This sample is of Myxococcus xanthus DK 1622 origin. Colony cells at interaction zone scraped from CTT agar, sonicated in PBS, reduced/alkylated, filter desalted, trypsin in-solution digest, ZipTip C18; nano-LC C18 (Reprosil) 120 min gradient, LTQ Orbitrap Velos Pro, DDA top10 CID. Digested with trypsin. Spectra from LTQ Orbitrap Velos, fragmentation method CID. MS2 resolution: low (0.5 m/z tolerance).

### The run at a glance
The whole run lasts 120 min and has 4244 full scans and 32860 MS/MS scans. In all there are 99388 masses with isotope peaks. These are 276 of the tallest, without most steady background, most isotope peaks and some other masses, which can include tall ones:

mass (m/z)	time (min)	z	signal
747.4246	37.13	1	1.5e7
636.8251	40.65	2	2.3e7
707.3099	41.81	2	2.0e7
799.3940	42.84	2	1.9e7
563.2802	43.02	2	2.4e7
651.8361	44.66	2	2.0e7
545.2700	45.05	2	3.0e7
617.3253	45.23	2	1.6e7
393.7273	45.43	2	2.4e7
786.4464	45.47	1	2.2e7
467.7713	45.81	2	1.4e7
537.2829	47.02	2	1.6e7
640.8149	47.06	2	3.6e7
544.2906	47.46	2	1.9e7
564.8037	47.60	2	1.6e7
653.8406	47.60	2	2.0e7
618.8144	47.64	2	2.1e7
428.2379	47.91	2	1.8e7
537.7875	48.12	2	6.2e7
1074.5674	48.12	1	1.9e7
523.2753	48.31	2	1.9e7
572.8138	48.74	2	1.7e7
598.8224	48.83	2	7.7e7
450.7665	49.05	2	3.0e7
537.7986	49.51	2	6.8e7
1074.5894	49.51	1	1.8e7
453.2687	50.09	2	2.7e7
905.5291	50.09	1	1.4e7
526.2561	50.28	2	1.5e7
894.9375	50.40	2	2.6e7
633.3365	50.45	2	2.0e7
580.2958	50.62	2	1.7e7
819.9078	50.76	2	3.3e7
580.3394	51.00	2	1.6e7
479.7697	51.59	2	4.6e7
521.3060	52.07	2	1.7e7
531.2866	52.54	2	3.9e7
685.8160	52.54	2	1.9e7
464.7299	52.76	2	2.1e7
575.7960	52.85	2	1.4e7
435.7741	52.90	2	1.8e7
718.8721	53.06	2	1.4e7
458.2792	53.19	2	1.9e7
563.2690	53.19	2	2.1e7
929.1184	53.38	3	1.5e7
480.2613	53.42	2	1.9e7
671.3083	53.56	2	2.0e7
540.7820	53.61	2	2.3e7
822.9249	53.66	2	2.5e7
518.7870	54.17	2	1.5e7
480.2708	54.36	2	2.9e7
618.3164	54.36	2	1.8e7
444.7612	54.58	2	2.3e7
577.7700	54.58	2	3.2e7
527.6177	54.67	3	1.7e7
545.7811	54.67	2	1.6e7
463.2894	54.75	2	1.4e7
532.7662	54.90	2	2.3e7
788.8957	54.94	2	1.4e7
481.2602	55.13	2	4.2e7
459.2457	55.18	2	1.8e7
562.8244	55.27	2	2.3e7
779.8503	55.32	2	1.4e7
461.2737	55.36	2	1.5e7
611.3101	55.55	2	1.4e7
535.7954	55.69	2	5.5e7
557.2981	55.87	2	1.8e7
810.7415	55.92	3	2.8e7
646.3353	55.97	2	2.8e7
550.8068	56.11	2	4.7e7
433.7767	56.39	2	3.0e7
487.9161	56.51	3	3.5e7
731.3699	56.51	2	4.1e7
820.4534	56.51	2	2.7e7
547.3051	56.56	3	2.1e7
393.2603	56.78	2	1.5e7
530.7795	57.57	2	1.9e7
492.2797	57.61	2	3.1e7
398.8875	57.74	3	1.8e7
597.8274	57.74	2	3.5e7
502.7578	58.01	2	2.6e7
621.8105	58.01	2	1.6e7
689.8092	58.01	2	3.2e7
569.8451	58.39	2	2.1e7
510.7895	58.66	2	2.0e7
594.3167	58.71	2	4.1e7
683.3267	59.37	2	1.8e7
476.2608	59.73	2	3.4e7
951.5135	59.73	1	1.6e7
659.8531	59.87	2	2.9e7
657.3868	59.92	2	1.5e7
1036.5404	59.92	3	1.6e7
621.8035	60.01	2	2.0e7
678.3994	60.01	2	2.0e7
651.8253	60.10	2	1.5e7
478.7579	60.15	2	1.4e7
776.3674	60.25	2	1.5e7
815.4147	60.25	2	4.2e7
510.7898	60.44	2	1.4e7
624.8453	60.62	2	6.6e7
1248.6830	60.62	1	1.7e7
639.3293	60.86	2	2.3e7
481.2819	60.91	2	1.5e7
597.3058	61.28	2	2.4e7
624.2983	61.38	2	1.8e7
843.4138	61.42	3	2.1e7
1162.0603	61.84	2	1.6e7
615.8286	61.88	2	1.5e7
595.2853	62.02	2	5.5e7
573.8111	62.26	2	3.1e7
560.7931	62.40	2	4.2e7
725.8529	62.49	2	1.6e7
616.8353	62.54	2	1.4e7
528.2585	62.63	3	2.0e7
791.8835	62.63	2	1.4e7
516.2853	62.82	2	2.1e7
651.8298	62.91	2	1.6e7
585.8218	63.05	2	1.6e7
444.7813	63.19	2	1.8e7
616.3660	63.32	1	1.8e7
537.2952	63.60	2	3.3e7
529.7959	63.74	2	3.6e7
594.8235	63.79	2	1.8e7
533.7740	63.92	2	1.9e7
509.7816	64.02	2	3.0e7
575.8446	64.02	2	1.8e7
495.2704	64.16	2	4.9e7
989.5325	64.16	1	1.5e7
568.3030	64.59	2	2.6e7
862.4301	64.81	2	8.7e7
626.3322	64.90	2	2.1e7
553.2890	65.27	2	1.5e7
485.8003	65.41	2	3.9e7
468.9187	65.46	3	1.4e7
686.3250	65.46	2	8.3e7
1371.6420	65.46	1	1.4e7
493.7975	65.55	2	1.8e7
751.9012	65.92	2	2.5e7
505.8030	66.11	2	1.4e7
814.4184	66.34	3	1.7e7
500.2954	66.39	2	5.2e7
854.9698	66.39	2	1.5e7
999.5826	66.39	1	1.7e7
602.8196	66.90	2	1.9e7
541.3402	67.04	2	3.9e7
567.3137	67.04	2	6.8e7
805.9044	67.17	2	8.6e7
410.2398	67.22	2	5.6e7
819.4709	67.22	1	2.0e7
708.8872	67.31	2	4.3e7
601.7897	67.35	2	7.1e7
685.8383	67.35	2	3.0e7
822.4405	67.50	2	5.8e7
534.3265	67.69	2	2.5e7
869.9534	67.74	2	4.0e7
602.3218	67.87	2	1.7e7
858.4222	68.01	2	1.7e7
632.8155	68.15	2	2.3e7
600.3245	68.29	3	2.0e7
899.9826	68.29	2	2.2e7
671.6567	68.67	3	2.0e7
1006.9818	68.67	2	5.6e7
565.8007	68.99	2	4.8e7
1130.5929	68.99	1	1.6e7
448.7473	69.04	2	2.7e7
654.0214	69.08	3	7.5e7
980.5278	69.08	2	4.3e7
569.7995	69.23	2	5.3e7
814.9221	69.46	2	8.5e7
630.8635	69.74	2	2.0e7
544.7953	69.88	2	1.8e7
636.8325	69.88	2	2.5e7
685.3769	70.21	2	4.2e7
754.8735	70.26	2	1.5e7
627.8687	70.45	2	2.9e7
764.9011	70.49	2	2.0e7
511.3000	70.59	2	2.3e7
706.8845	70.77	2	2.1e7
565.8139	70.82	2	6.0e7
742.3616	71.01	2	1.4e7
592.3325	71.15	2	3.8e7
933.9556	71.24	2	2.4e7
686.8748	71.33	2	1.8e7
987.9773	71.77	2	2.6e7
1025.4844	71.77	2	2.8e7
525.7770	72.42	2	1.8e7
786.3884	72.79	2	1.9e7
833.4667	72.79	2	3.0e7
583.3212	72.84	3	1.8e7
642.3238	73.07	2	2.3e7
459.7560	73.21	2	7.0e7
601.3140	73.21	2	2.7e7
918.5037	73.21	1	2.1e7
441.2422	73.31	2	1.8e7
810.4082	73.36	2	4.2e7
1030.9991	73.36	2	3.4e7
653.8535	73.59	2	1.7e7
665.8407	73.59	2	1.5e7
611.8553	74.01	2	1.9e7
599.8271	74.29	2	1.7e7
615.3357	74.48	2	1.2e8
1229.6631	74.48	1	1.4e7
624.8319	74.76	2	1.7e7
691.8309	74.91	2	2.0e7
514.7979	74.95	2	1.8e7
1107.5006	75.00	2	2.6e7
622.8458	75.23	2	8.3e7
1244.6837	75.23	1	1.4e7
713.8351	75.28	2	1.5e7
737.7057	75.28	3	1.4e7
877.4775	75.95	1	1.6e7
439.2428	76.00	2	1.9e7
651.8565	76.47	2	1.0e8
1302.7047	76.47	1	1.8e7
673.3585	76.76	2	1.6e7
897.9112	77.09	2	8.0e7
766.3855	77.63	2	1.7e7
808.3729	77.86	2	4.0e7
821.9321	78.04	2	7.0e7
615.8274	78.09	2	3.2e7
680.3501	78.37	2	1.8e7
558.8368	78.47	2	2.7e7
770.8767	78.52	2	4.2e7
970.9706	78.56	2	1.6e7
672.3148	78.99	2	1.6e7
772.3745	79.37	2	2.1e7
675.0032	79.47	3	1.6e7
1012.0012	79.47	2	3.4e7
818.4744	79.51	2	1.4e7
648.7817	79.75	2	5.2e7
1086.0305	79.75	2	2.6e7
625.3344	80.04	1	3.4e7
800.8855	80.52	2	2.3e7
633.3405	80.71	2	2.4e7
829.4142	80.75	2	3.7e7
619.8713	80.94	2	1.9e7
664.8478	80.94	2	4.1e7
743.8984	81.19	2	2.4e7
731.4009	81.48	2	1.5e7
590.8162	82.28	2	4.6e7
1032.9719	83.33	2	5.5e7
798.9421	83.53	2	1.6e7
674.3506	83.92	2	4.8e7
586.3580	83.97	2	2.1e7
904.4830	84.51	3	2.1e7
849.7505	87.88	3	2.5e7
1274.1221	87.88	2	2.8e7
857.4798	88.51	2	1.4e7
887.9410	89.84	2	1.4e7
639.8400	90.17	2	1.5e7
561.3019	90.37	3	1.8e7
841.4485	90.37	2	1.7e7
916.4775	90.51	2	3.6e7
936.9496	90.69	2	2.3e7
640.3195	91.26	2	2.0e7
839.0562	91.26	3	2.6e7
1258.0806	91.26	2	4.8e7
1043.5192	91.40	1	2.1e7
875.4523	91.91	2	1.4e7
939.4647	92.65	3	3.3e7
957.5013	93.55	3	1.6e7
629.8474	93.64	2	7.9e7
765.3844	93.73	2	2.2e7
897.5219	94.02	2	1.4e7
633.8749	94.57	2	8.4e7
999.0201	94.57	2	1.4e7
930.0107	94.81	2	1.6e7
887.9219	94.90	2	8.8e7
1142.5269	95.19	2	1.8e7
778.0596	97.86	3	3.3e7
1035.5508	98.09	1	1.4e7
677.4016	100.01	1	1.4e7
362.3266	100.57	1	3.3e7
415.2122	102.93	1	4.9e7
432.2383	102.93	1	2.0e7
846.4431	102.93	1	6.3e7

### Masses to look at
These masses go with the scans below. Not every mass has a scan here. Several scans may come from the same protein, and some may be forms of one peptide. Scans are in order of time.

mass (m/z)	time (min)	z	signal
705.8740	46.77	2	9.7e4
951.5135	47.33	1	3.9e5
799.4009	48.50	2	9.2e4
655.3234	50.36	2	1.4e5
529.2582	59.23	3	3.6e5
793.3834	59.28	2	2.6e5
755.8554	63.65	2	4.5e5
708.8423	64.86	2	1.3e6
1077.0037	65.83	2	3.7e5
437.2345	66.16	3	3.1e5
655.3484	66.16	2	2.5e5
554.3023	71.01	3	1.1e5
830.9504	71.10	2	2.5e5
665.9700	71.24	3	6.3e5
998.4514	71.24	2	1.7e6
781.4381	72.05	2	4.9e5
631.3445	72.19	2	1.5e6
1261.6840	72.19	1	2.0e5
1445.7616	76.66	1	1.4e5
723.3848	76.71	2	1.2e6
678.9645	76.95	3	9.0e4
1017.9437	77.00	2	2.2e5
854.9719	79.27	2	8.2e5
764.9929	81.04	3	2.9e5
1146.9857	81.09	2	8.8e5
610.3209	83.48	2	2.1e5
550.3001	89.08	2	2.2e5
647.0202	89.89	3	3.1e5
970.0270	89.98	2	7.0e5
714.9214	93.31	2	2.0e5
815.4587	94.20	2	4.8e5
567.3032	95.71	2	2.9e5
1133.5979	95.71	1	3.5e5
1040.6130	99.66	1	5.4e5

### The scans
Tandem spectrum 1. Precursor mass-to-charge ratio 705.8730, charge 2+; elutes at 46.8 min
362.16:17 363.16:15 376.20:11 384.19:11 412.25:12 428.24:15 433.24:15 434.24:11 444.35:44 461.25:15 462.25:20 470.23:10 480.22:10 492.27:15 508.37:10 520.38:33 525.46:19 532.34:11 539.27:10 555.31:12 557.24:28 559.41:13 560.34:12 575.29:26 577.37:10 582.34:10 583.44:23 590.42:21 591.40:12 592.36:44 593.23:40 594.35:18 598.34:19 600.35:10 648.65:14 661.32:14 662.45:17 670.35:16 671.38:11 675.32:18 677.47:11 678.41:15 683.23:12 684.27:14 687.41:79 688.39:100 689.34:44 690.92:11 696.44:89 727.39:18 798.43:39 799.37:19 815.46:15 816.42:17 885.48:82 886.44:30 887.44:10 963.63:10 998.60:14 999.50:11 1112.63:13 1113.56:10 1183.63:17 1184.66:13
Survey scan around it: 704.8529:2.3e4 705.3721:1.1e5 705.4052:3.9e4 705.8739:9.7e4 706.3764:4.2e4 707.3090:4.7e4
Match: ILANLSAEQDHAK picked at isotope +1
How sure: confident
From: Tetratricopeptide repeat protein (MXAN_4447, Q1D405)
Interpreted peaks: b4 (412.25), y4 (470.23), b5-NH3 (508.37), b5 (525.46), y11++ (592.36), y5 (598.34), parent-H2O++ (696.44), y6 (727.39), y7 (798.43), y7 M+1 (799.37), y8 (885.48), y8 M+1 (886.44), y9 (998.60), y9 M+1 (999.50), y10 (1112.63), y10 M+1 (1113.56), y11 (1183.63), y11 M+1 (1184.66)

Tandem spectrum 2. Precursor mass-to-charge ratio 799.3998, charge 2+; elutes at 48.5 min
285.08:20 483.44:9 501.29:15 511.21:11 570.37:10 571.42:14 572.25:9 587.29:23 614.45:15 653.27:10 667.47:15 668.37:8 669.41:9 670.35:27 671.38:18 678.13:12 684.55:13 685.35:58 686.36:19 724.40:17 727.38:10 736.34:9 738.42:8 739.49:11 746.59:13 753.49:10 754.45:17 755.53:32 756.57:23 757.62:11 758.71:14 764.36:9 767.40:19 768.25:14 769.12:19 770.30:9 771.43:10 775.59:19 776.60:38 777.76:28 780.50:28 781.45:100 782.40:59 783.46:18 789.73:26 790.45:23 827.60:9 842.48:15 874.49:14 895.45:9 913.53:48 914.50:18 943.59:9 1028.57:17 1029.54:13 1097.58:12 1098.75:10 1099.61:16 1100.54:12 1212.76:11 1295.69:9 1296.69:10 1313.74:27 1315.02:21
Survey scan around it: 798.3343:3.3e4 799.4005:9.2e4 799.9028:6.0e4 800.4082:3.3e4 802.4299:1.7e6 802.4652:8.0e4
Match: HFTLASNAAPSPEQK
How sure: confident
From: Tetratricopeptide repeat protein (MXAN_4447, Q1D405)
Interpreted peaks: b2 (285.08), y4 (501.29), b5 (570.37), y5-NH3 (571.42), y6-H2O (667.47), y6-H2O M+1 (668.37), y6 (685.35), y6 M+1 (686.36), y7-H2O (738.42), b7-H2O (753.49), b7-NH3 (754.45), b7 (771.43), parent-H2O++ (790.45), y8 (827.60), b8 (842.48), b9-H2O (895.45), b9 (913.53), b9 M+1 (914.50), y10 (1028.57), y10 M+1 (1029.54), b11 (1097.58), y11 (1099.61), y11 M+1 (1100.54), y12 (1212.76), y13-H2O or a13 (1295.69), y13-NH3 (1296.69), y13 (1313.74)

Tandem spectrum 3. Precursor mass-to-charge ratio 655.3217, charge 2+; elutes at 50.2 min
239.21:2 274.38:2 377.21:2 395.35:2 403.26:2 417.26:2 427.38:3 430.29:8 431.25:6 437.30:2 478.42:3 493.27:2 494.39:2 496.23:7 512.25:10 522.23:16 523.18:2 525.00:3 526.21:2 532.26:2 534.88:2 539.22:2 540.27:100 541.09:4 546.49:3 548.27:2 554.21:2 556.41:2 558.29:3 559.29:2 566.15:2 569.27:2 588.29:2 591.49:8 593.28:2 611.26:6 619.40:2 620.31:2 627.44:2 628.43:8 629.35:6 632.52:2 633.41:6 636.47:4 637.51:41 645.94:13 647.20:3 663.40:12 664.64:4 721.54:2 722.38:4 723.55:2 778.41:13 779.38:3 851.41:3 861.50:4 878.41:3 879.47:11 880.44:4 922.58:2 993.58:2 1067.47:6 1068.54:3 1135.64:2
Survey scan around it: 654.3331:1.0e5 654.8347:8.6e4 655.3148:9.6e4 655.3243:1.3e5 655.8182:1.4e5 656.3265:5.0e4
Match: ELSTTDPEYVR
How sure: confident
From: Leucine--tRNA ligase (leuS, Q1D544)
Interpreted peaks: a4 (403.26), y3 (437.30), b5 (532.26), y5 (663.40), y6 (778.41), y6 M+1 (779.38), y7-H2O (861.50), y7 (879.47), y7 M+1 (880.44), y9 (1067.47), y9 M+1 (1068.54)

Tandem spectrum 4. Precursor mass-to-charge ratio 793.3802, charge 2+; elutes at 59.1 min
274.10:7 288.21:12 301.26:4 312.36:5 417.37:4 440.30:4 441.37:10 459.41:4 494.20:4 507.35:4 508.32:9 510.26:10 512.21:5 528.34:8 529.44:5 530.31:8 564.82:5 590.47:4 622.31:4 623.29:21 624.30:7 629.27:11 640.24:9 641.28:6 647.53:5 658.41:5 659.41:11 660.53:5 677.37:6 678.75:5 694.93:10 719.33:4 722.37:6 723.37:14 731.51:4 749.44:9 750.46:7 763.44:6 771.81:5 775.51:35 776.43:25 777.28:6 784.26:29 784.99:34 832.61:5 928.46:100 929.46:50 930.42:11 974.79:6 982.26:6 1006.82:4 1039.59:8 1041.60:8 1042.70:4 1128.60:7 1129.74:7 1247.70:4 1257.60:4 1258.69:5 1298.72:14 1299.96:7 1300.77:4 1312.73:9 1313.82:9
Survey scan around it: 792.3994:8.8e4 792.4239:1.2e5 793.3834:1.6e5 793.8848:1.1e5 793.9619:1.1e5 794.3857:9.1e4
Match: QSIESLPGDEAHFR
How sure: confident
From: Peptidase, M20 (Glutamate carboxypeptidase) family (MXAN_6011, Q1CZM7)
Interpreted peaks: a3 (301.26), b3-NH3 (312.36), b4-H2O (440.30), b4-NH3 or y3-H2O (441.37), y3 (459.41), b5-NH3 (528.34), y4 (530.31), y10++ (564.82), y11++ (629.27), b6-H2O (640.24), b6 (658.41), y5 (659.41), y5 M+1 (660.53), parent-H2O++ (784.26), y8 (928.46), y8 M+1 (929.46), b10-NH3 (1039.59), y9 (1041.60), y9 M+1 (1042.70), y10 (1128.60), y10 M+1 (1129.74), b12-NH3 (1247.70), y11 (1257.60)

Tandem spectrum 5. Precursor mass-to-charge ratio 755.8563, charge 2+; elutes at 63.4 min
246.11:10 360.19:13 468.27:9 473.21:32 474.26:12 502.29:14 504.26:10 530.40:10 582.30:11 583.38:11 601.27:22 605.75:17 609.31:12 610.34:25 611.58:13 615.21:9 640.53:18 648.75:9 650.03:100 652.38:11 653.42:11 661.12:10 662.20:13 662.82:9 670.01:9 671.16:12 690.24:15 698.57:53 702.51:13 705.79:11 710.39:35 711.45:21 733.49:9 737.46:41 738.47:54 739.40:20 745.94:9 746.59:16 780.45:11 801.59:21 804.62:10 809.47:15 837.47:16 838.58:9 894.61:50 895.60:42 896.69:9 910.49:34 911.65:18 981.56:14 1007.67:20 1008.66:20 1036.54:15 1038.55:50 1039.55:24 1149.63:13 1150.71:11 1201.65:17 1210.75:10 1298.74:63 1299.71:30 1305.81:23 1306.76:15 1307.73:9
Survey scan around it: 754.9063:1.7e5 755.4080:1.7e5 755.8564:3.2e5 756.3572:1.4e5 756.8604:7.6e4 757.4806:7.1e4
Match: DPPYGATVTFEGEK
How sure: confident
From: Peptidase, M20 (Glutamate carboxypeptidase) family (MXAN_0543, Q1DEW1)
Interpreted peaks: b4 (473.21), b4 M+1 (474.26), a5 (502.29), b5 (530.40), b6 (601.27), y5 (609.31), y12++ (650.03), y13++ (698.57), y6 (710.39), y6 M+1 (711.45), y7 (809.47), y8 (910.49), y8 M+1 (911.65), y9 (981.56), y10 (1038.55), y10 M+1 (1039.55), y11 (1201.65), y12 (1298.74), y12 M+1 (1299.71)

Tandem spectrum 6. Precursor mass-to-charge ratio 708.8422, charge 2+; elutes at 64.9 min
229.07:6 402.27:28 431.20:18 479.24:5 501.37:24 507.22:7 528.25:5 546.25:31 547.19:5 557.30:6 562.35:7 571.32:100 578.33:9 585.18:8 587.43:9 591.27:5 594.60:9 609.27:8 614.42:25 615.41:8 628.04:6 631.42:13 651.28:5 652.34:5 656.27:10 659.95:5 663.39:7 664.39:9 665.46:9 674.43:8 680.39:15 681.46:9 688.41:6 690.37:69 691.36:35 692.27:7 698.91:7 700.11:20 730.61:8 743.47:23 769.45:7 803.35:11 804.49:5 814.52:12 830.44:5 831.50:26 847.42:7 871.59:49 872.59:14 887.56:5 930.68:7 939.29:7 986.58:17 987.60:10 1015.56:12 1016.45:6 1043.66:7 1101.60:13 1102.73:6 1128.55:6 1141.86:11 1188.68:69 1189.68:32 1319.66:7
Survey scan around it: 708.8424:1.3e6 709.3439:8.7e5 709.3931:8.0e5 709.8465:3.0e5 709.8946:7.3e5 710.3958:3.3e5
Match: PMSDDGAELVLNR
How sure: confident
From: Peptidase, M20 (Glutamate carboxypeptidase) family (MXAN_0543, Q1DEW1)
Interpreted peaks: b2 (229.07), y3 (402.27), b4 (431.20), y4 (501.37), b5-H2O (528.25), b5 (546.25), b5 M+1 (547.19), b6-H2O (585.18), y5 (614.42), y5 M+1 (615.41), b7-H2O (656.27), b7 (674.43), parent-H2O++ (700.11), y6 (743.47), b8 (803.35), b8 M+1 (804.49), y7 (814.52), y8 (871.59), y8 M+1 (872.59), y9 (986.58), y9 M+1 (987.60), b10 (1015.56), b10 M+1 (1016.45), y10 (1101.60), y10 M+1 (1102.73), b11 (1128.55), y11 (1188.68), y11 M+1 (1189.68), y12 (1319.66)

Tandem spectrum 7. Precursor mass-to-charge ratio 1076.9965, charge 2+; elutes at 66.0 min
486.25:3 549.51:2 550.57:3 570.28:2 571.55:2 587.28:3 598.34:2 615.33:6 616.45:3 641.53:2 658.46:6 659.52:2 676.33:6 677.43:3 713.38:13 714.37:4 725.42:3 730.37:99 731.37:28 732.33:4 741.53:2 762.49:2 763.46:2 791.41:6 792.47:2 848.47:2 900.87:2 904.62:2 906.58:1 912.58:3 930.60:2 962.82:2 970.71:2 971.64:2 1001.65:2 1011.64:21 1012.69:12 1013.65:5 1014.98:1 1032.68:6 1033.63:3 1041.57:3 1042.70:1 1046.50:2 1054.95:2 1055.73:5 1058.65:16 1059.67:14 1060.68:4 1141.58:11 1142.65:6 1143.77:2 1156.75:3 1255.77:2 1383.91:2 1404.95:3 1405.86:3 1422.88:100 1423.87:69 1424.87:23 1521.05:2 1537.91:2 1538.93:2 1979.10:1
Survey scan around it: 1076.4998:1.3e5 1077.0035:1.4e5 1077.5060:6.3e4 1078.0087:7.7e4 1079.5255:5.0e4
Match: no peptide assigned

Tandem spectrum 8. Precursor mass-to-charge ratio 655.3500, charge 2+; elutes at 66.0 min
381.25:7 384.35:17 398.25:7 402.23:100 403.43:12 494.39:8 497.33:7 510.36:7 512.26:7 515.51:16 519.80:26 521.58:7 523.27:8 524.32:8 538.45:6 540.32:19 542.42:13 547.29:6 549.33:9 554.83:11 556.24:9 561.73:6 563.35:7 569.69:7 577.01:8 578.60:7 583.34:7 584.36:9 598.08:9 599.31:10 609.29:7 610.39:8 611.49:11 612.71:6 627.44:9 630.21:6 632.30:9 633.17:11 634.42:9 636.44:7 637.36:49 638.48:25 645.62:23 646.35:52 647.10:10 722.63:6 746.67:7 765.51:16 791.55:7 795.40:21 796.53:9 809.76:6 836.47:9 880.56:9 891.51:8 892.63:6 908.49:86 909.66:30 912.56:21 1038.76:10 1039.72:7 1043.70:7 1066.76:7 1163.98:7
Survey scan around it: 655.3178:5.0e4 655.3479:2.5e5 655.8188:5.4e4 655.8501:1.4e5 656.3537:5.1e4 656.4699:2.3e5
Match: GPNEFLHIPTGK
How sure: confident
From: Peptidase, M20 (Glutamate carboxypeptidase) family (MXAN_0543, Q1DEW1)
Interpreted peaks: b4-NH3 (381.25), b4 (398.25), y4 (402.23), y4 M+1 (403.43), y5-H2O (497.33), y6-H2O (634.42), parent-H2O++ (646.35), y7 (765.51), b7 (795.40), b7 M+1 (796.53), b8-NH3 (891.51), b8 (908.49), b8 M+1 (909.66), y8 (912.56)

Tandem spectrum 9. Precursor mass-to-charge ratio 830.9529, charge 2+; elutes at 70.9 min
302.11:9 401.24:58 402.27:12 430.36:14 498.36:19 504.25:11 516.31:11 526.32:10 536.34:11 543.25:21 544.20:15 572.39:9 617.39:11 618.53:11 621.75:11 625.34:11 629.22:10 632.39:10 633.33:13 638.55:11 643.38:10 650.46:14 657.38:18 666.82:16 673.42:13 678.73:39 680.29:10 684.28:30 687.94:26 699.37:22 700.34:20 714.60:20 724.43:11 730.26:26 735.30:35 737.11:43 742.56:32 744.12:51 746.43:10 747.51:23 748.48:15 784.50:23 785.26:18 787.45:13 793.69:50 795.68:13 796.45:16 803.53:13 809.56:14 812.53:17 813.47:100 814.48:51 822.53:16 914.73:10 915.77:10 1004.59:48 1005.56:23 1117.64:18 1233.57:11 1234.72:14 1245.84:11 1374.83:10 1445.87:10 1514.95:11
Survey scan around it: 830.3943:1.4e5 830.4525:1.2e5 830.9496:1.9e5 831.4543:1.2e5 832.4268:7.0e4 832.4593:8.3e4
Match: SKAEQLGISPNFLEK
How sure: confident
From: Lon protease 2 (lon2, P36774)
Interpreted peaks: a5 (516.31), b5-H2O (526.32), y4 (536.34), y5-H2O (632.39), y5-NH3 (633.33), y5 (650.46), b6 (657.38), y12++ (687.94), y6 (747.51), y6 M+1 (748.48), y14++ (787.45), b8-H2O (809.56), y9 (1004.59), y9 M+1 (1005.56), y10 (1117.64), y11 (1245.84), y12 (1374.83), y13 (1445.87), b14 (1514.95)

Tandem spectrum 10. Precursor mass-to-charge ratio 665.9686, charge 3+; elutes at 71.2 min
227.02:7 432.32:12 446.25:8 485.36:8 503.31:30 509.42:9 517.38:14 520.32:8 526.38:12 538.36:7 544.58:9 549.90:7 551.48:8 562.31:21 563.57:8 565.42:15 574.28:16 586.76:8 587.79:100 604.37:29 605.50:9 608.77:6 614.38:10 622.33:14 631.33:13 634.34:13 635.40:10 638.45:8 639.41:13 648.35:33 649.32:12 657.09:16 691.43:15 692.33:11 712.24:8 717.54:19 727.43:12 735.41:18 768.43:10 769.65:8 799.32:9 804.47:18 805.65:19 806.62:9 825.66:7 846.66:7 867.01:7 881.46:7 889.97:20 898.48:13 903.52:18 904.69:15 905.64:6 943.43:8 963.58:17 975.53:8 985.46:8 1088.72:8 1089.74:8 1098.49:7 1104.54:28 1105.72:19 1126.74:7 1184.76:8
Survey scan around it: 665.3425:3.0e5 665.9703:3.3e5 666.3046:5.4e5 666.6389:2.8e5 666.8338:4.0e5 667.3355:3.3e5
Match: AEEEDPGAADLYTMGTVAR
How sure: confident
From: Lon protease 2 (lon2, P36774)
Interpreted peaks: y4 (446.25), y5-H2O (485.36), y5 (503.31), b11++ (549.90), b5 (574.28), b12-H2O++ (622.33), b12++ (631.33), y6 (634.34), y14++ (712.24), y7 (735.41), b8 (799.32), b17-H2O++ (867.01), y8-NH3 (881.46), y8 (898.48), b10 (985.46), b11 (1098.49), y10 (1126.74)

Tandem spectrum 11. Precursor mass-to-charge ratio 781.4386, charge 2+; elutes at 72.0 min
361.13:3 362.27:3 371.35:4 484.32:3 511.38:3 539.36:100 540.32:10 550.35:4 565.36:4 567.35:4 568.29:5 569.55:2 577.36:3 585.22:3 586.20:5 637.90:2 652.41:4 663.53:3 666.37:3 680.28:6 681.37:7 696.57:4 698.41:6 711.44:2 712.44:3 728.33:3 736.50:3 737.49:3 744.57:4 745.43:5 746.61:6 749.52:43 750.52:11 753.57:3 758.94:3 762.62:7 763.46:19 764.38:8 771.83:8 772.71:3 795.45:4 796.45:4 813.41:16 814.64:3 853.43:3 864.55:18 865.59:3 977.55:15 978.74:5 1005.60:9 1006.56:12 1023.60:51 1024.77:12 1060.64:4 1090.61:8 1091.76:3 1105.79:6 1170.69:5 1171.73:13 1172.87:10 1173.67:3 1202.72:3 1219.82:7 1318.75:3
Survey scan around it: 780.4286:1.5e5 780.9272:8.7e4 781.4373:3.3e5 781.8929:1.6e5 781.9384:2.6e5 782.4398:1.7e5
Match: VATANQLDPIPGPLR
How sure: confident
From: Lon protease 2 (lon2, P36774)
Interpreted peaks: y5 (539.36), y5 M+1 (540.32), b6-H2O (567.35), b6-NH3 (568.29), y6 (652.41), b7-NH3 (681.37), y13++ (696.57), b7 (698.41), y7 (749.52), y7 M+1 (750.52), b8-H2O (795.45), b8 (813.41), y8 (864.55), y8 M+1 (865.59), y9 (977.55), y9 M+1 (978.74), b10-H2O (1005.60), b10-NH3 (1006.56), b10 (1023.60), b10 M+1 (1024.77), y10 (1105.79), y11-NH3 (1202.72), y11 (1219.82)

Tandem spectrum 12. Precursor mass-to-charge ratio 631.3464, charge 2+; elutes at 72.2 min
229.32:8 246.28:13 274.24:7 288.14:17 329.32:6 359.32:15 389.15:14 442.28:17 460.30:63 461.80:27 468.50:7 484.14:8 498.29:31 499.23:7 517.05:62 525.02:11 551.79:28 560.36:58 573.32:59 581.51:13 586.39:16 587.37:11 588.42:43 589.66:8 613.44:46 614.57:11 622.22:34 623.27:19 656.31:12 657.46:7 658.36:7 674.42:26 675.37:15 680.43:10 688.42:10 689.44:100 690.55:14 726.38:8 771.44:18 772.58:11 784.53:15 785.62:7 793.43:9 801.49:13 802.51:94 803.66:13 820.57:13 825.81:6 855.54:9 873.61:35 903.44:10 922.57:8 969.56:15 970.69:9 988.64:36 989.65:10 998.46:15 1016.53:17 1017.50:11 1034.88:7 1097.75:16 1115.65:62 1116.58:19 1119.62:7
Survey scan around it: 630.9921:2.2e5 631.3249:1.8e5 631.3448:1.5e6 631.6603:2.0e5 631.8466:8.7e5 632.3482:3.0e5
Match: AAMDALTQTLVK
How sure: confident
From: Peptidase, M20 (Glutamate carboxypeptidase) family (MXAN_0543, Q1DEW1)
Interpreted peaks: y2-NH3 (229.32), y2 (246.28), b3 (274.24), y3 (359.32), b4 (389.15), b5-H2O (442.28), y4 or b5 (460.30), y10++ (560.36), b6 (573.32), y5 (588.42), parent-H2O++ (622.22), b7-H2O (656.31), b7 (674.42), b7 M+1 (675.37), y6 (689.44), y6 M+1 (690.55), y7-H2O or b8-H2O (784.53), y7 (802.51), y7 M+1 (803.66), y8-H2O (855.54), y8 (873.61), b9 (903.44), y9 (988.64), y9 M+1 (989.65), b10-H2O (998.46), b10 (1016.53), b10 M+1 (1017.50), b11 (1115.65), b11 M+1 (1116.58), y10 (1119.62)

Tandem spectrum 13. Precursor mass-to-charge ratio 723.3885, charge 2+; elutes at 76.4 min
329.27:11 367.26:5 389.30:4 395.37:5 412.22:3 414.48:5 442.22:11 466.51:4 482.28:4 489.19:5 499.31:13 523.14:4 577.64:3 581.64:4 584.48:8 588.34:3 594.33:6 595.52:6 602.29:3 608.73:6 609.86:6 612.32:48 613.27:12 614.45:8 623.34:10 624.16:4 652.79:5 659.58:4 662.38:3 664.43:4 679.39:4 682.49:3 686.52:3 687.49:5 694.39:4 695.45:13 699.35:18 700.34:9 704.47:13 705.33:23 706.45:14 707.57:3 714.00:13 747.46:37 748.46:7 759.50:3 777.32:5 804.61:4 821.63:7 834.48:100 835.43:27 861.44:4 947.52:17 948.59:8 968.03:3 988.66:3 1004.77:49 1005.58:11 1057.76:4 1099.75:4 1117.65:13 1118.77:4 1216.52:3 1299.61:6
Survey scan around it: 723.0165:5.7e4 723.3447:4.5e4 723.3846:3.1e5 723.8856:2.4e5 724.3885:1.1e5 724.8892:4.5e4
Compared with scan 9, the neutral mass is about 215.13 Da lighter. Shared peaks include that scan's y6, y9 and y10. Moved by the same mass: that scan's b6 to 442.22 (b4 here), b14 to 1299.61 (b12 here).
Match: AEQLGISPNFLEK
How sure: confident
From: Lon protease 2 (lon2, P36774)
Interpreted peaks: b3 (329.27), y3 (389.30), b4 (442.22), b5-NH3 (482.28), b5 (499.31), b6-H2O (594.33), b6 (612.32), b6 M+1 (613.27), y11++ (623.34), b7 (699.35), b7 M+1 (700.34), y6 (747.46), y6 M+1 (748.46), y7 (834.48), y7 M+1 (835.43), y8 (947.52), y8 M+1 (948.59), y9 (1004.77), y9 M+1 (1005.58), y10 (1117.65), y10 M+1 (1118.77), b12 (1299.61)

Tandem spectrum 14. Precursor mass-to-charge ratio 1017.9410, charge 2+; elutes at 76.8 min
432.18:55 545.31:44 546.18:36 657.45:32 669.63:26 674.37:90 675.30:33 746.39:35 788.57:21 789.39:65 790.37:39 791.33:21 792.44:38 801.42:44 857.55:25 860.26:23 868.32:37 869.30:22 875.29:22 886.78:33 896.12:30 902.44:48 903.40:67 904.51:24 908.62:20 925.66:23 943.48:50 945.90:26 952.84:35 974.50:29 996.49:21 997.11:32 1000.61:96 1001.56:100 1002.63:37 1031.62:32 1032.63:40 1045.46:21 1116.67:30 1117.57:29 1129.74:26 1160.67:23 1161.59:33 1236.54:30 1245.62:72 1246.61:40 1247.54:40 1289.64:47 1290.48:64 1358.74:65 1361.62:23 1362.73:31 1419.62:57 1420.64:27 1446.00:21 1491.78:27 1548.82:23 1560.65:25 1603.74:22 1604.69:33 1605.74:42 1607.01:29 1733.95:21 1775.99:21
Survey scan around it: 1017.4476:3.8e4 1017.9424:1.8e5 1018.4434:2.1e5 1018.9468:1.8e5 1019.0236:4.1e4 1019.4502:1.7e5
Match: LGEMGEEEEELDELQER
How sure: confident
From: Lon protease 2 (lon2, P36774)
Interpreted peaks: y3 (432.18), y4 (545.31), y5 (674.37), y5 M+1 (675.30), b7 (746.39), y6 (789.39), y6 M+1 (790.37), y14++ (868.32), b8 (875.29), y7 (902.44), y8 (1031.62), y9 (1160.67), y10 (1289.64), b12 (1361.62), b14 (1603.74), y13 (1604.69)

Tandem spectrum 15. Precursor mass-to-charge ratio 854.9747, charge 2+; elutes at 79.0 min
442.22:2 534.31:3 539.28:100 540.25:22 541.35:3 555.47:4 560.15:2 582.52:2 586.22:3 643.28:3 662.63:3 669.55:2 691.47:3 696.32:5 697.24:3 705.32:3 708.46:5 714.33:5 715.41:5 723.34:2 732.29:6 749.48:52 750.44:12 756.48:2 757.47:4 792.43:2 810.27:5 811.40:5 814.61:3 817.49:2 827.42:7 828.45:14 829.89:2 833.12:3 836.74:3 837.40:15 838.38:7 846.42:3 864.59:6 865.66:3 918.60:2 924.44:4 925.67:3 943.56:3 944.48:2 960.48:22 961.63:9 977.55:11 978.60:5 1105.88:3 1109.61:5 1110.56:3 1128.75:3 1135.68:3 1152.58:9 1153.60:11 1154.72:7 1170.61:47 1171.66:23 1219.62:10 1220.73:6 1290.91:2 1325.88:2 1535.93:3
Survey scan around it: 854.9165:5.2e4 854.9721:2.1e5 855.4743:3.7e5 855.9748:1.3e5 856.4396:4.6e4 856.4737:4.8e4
Relative to scan 11, the neutral mass is about 147.07 Da heavier. Recurring here: scan 11's y5, y7, y8, y9 and y11. Shifted by that mass: scan 11's b8 to 960.48 (b9 here), b10 to 1170.61 (b11 here).
Match: FVATANQLDPIPGPLR
How sure: confident
From: Lon protease 2 (lon2, P36774)
Interpreted peaks: y4 (442.22), y5 (539.28), y5 M+1 (540.25), b6-H2O (586.22), b7-H2O (714.33), b7-NH3 (715.41), b7 (732.29), y7 (749.48), y7 M+1 (750.44), a8 (817.49), b8-H2O (827.42), b8-NH3 (828.45), y8 (864.59), y8 M+1 (865.66), b9 (960.48), b9 M+1 (961.63), y9 (977.55), y9 M+1 (978.60), b11-H2O (1152.58), b11-NH3 (1153.60), b11-NH3 M+1 (1154.72), b11 (1170.61), b11 M+1 (1171.66), y11 (1219.62), y11 M+1 (1220.73)

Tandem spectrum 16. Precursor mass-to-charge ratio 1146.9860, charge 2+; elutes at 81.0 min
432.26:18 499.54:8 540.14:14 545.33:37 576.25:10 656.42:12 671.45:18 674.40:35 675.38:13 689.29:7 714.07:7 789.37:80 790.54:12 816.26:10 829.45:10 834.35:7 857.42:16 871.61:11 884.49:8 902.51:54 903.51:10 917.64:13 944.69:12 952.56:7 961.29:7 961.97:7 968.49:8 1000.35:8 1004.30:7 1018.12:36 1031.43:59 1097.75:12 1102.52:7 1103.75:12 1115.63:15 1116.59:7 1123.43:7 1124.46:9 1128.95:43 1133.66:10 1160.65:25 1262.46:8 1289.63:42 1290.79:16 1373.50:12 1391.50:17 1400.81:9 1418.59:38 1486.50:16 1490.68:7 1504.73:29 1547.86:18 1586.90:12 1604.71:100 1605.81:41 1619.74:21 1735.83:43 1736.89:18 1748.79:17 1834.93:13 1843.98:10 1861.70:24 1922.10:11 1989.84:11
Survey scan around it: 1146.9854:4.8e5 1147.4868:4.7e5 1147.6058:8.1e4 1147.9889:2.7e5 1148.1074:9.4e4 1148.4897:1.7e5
Compared with scan 14, this peptide measures about 258.09 Da heavier. Recurring here: scan 14's y4, y5, y6, y7, y8, y9, y10 and y13. Shifted by that mass: that scan's b7 to 1004.30 (b9 here), b8 to 1133.66 (b10 here), b12 to 1619.74 (b14 here), b14 to 1861.70 (b16 here).
Match: EELGEMGEEEEELDELQER
How sure: confident
From: Lon protease 2 (lon2, P36774)
Interpreted peaks: y3 (432.26), b5-H2O (540.14), y4 (545.33), y5-H2O (656.42), b6-H2O (671.45), y5 (674.40), y5 M+1 (675.38), b6 (689.29), y6 (789.37), y6 M+1 (790.54), b8-H2O (857.42), y7-H2O (884.49), y7 (902.51), y7 M+1 (903.51), y16-H2O++ (952.56), y16++ (961.29), b9 (1004.30), y17++ (1018.12), y8 (1031.43), b10-H2O (1115.63), b10-H2O M+1 (1116.59), b10 (1133.66), y9 (1160.65), b11 (1262.46), y10 (1289.63), y10 M+1 (1290.79), b12-H2O (1373.50), b12 (1391.50), y11-H2O (1400.81), y11 (1418.59), b13-H2O (1486.50), b13 (1504.73), y12 (1547.86), y13 (1604.71), y13 M+1 (1605.81), b14 (1619.74), y14 (1735.83), y14 M+1 (1736.89), b15 (1748.79), b16-H2O (1843.98), b16 (1861.70), b17 (1989.84)

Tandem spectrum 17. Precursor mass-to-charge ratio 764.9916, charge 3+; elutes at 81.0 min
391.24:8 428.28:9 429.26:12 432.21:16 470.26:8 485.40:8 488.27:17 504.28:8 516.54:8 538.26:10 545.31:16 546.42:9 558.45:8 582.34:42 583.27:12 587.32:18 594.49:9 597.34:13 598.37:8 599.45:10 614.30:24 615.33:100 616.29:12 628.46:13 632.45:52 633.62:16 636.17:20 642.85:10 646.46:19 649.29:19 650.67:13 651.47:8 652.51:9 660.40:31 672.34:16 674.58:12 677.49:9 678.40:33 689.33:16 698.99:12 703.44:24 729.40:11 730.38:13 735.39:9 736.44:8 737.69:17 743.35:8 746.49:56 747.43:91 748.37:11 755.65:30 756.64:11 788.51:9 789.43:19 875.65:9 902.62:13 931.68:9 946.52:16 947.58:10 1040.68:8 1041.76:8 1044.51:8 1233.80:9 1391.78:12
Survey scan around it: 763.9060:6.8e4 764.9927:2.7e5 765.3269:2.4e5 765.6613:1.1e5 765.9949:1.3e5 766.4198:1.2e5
Same neutral mass as scan 16, in a different charge state and at about the same time. The peaks in common include that scan's b6, y3, y4, y6 and y7.
Match: EELGEMGEEEEELDELQER
How sure: fairly confident
From: Lon protease 2 (lon2, P36774)
Interpreted peaks: b4 (429.26), y3 (432.21), y8++ (516.54), y4 (545.31), b6 (689.33), b7 (746.49), y6 (789.43), y7 (902.62), b16++ (931.68)

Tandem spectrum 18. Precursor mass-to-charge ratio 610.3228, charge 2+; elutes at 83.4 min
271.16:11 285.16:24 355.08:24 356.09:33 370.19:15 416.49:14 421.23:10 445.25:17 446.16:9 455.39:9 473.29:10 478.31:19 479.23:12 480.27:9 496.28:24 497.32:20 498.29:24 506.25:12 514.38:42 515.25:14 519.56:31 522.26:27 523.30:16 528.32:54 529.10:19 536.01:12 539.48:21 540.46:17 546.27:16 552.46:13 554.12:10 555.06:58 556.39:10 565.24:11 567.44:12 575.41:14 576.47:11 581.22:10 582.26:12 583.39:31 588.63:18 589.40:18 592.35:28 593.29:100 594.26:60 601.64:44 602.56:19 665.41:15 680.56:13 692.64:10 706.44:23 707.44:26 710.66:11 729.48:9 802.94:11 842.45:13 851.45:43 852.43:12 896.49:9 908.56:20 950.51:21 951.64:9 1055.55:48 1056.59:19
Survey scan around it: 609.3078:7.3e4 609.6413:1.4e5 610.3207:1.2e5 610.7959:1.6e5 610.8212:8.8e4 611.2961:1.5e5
Match: ELASLLATMDR
How sure: fairly confident
From: Tetratricopeptide repeat protein (MXAN_4447, Q1D405)
Interpreted peaks: y3 (421.23), b5-H2O (496.28), b5 (514.38), b5 M+1 (515.25), y4 (522.26), y5 (593.29), parent-H2O++ (601.64), y6 (706.44)

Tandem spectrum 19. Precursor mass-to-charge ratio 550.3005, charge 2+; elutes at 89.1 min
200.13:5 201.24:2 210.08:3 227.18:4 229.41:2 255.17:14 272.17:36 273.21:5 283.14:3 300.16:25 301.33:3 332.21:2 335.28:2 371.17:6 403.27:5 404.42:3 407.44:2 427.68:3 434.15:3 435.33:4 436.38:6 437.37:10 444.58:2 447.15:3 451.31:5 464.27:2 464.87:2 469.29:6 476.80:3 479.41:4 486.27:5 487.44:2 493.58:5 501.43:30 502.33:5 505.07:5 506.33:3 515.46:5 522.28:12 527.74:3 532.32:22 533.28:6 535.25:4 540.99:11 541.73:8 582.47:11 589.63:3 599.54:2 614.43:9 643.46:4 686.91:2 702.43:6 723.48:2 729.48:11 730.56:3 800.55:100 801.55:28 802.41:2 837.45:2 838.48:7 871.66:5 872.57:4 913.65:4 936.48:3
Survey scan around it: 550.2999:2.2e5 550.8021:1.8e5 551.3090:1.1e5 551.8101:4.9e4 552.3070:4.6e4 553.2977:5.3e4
Match: WIADLPWAK
How sure: confident
From: Lon protease 2 (lon2, P36774)
Interpreted peaks: a2 (272.17), b2 (300.16), b3 (371.17), b4 (486.27), b4 M+1 (487.44), y4 (501.43), y4 M+1 (502.33), y5 (614.43), y6 (729.48), y6 M+1 (730.56), y7 (800.55), y7 M+1 (801.55), y8 (913.65)

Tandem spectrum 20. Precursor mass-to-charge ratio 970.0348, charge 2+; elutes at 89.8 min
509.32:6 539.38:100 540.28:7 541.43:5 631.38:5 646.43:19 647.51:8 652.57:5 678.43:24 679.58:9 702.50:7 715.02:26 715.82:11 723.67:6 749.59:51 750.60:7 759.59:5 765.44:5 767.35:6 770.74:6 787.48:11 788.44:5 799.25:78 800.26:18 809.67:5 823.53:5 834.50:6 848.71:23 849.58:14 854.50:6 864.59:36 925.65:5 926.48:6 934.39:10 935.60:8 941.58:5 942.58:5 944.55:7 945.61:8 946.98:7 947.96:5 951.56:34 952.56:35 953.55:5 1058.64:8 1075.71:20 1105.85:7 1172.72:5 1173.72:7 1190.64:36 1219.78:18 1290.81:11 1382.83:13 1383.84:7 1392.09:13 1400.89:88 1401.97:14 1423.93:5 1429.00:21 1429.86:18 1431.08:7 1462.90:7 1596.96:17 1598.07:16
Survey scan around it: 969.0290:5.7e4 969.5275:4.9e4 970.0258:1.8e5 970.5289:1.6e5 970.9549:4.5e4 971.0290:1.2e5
Compared with scan 15, this peptide measures about 230.12 Da heavier. Shared peaks include that scan's y5, y7, y8 and y11. Moved by the same mass: that scan's b9 to 1190.64 (b11 here), b11 to 1400.89 (b13 here).
Match: VMFVATANQLDPIPGPLR
How sure: confident
From: Lon protease 2 (lon2, P36774)
Interpreted peaks: y5 (539.38), y5 M+1 (540.28), b6-H2O (631.38), y6 (652.57), b7-H2O (702.50), y7 (749.59), y7 M+1 (750.60), b8 (834.50), y8 (864.59), b9-H2O (944.55), b9-NH3 (945.61), b10-NH3 (1058.64), b10 (1075.71), y10 (1105.85), b11-H2O (1172.72), b11-NH3 (1173.72), b11 (1190.64), y11 (1219.78), y12 (1290.81), b13-H2O (1382.83), b13 (1400.89), b13 M+1 (1401.97), y14 (1462.90)

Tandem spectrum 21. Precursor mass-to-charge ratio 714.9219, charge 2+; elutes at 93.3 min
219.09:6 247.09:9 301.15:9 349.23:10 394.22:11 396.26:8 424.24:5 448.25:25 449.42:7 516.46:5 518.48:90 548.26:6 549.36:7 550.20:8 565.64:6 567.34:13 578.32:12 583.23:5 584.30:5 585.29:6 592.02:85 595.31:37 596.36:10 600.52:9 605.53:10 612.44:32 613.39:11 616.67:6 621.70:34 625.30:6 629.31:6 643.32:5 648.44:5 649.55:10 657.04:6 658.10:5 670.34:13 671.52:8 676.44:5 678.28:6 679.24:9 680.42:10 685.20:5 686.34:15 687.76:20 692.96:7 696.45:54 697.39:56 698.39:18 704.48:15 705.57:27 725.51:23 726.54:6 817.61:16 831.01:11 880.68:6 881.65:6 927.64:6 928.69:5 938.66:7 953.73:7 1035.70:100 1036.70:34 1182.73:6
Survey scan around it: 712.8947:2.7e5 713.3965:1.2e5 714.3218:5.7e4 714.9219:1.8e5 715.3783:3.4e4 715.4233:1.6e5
Match: VFFPGGVLPLAVGR
How sure: confident
From: Lon protease 2 (lon2, P36774)
Interpreted peaks: b2 (247.09), b3 (394.22), y11++ (518.48), b5 (548.26), y12++ (592.02), b6 (605.53), y6 (612.44), y6 M+1 (613.39), a7 (676.44), b7-H2O (686.34), b7 (704.48), y7 (725.51), y7 M+1 (726.54), b8 (817.61), y10 (938.66), y11 (1035.70), y11 M+1 (1036.70), y12 (1182.73)

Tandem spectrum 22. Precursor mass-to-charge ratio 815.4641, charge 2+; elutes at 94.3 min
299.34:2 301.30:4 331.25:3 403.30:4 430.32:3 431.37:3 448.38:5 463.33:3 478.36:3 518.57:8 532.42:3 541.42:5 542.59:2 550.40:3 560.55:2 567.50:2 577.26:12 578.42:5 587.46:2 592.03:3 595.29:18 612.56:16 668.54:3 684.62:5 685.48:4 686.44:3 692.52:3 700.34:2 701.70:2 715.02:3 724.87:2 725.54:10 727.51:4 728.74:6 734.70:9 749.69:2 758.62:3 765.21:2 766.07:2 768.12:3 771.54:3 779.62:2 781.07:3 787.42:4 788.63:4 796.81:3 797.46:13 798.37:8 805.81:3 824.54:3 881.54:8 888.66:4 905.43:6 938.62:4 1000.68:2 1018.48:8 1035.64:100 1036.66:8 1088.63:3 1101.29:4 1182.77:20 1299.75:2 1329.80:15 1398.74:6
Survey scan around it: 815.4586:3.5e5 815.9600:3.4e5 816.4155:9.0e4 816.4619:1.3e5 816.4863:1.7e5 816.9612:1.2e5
Compared with scan 21, this peptide measures about 201.08 Da heavier. The peaks in common include scan 21's y6, y7, y10, y11, y11++ and y12. Moved by the same mass: that scan's b2 to 448.38 (b4 here), b3 to 595.29 (b5 here), b7 to 905.43 (b9 here), b8 to 1018.48 (b10 here).
Match: NSVFFPGGVLPLAVGR
How sure: confident
From: Lon protease 2 (lon2, P36774)
Interpreted peaks: b3 (301.30), y3 (331.25), b4-H2O (430.32), b4 (448.38), y11++ (518.57), b5-H2O (577.26), b5 (595.29), y6 (612.56), y14++ (715.02), y7 (725.54), y8 (824.54), y9 (881.54), b9 (905.43), y10 (938.62), b10 (1018.48), y11 (1035.64), y11 M+1 (1036.66), y12 (1182.77), b13 (1299.75), y13 (1329.80), b14 (1398.74)

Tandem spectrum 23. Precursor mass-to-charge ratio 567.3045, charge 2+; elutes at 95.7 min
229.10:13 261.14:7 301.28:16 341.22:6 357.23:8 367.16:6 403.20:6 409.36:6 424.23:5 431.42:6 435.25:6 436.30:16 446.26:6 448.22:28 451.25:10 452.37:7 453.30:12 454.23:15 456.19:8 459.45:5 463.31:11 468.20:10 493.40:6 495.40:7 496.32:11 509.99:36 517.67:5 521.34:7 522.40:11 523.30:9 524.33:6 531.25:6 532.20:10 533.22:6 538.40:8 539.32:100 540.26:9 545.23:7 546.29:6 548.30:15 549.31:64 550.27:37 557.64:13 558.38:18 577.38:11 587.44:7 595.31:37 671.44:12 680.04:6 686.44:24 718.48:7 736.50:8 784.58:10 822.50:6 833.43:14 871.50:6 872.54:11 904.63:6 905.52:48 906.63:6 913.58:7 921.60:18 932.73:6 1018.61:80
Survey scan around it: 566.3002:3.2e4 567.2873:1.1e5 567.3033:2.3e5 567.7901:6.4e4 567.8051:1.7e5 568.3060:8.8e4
Relative to scan 22, this peptide measures about 496.32 Da lighter. Shared peaks include scan 22's b3, b4, b5, b9 and b10. Shifted by that mass: that scan's y7 to 229.10 (y2 here), y11 to 539.32 (y6 here), y12 to 686.44 (y7 here), y13 to 833.43 (y8 here).
Match: NSVFFPGGVLP
How sure: confident
From: Lon protease 2 (lon2, P36774)
Interpreted peaks: y2 (229.10), b3 (301.28), y4-H2O (367.16), y5-H2O (424.23), b4 (448.22), y6-H2O (521.34), y6 (539.32), y6 M+1 (540.26), parent-H2O++ (558.38), b5-H2O (577.38), b5 (595.31), y7 (686.44), y8 (833.43), b9 (905.52), b9 M+1 (906.63), b10 (1018.61)

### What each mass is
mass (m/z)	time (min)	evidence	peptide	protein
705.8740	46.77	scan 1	ILANLSAEQDHAK picked at isotope +1	Tetratricopeptide repeat protein (Q1D405)
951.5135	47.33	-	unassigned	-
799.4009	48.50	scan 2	HFTLASNAAPSPEQK	Tetratricopeptide repeat protein (Q1D405)
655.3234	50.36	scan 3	ELSTTDPEYVR	leuS
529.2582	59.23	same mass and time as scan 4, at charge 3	QSIESLPGDEAHFR	Peptidase, M20 (Glutamate carboxypeptidase) family (Q1CZM7)
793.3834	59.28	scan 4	QSIESLPGDEAHFR	Peptidase, M20 (Glutamate carboxypeptidase) family (Q1CZM7)
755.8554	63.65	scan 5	DPPYGATVTFEGEK	Peptidase, M20 (Glutamate carboxypeptidase) family (Q1DEW1)
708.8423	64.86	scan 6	PMSDDGAELVLNR	Peptidase, M20 (Glutamate carboxypeptidase) family (Q1DEW1)
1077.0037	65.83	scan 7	unassigned	-
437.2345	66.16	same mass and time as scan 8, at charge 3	GPNEFLHIPTGK	Peptidase, M20 (Glutamate carboxypeptidase) family (Q1DEW1)
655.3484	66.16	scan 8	GPNEFLHIPTGK	Peptidase, M20 (Glutamate carboxypeptidase) family (Q1DEW1)
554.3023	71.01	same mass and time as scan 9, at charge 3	SKAEQLGISPNFLEK	lon2
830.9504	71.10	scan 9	SKAEQLGISPNFLEK	lon2
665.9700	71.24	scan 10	AEEEDPGAADLYTMGTVAR	lon2
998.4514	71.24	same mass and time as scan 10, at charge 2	AEEEDPGAADLYTMGTVAR	lon2
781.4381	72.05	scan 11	VATANQLDPIPGPLR	lon2
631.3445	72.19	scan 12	AAMDALTQTLVK	Peptidase, M20 (Glutamate carboxypeptidase) family (Q1DEW1)
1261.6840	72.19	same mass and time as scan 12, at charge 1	AAMDALTQTLVK	Peptidase, M20 (Glutamate carboxypeptidase) family (Q1DEW1)
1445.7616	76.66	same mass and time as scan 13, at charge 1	AEQLGISPNFLEK	lon2
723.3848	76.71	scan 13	AEQLGISPNFLEK	lon2
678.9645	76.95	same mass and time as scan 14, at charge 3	LGEMGEEEEELDELQER	lon2
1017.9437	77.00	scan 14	LGEMGEEEEELDELQER	lon2
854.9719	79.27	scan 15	FVATANQLDPIPGPLR	lon2
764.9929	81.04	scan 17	EELGEMGEEEEELDELQER	lon2
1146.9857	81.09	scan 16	EELGEMGEEEEELDELQER	lon2
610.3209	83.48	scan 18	ELASLLATMDR	Tetratricopeptide repeat protein (Q1D405)
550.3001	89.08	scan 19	WIADLPWAK	lon2
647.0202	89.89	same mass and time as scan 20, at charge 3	VMFVATANQLDPIPGPLR	lon2
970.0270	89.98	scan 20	VMFVATANQLDPIPGPLR	lon2
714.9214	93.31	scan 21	VFFPGGVLPLAVGR	lon2
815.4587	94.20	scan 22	NSVFFPGGVLPLAVGR	lon2
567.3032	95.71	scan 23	NSVFFPGGVLP	lon2
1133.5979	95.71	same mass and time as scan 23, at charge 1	NSVFFPGGVLP	lon2
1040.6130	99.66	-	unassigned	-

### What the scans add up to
- Scans 1, 2 and 18: 3 peptides of Tetratricopeptide repeat protein (MXAN_4447, Q1D405). These scans cover residues 156-170, 312-322 and 329-341 of its 380 residues.
- Scans 5, 6, 8 and 12: 4 peptides of Peptidase, M20 (Glutamate carboxypeptidase) family (MXAN_0543, Q1DEW1). These scans cover residues 350-362, 406-431 and 499-510 of its 526 residues.
- Scans 9, 10, 11, 13, 14, 15, 16, 17, 19, 20, 21, 22 and 23: 12 peptides of Lon protease 2 (lon2, P36774). These scans cover residues 40-55, 80-98, 262-280, 320-328, 489-506 and 670-684 of its 827 residues.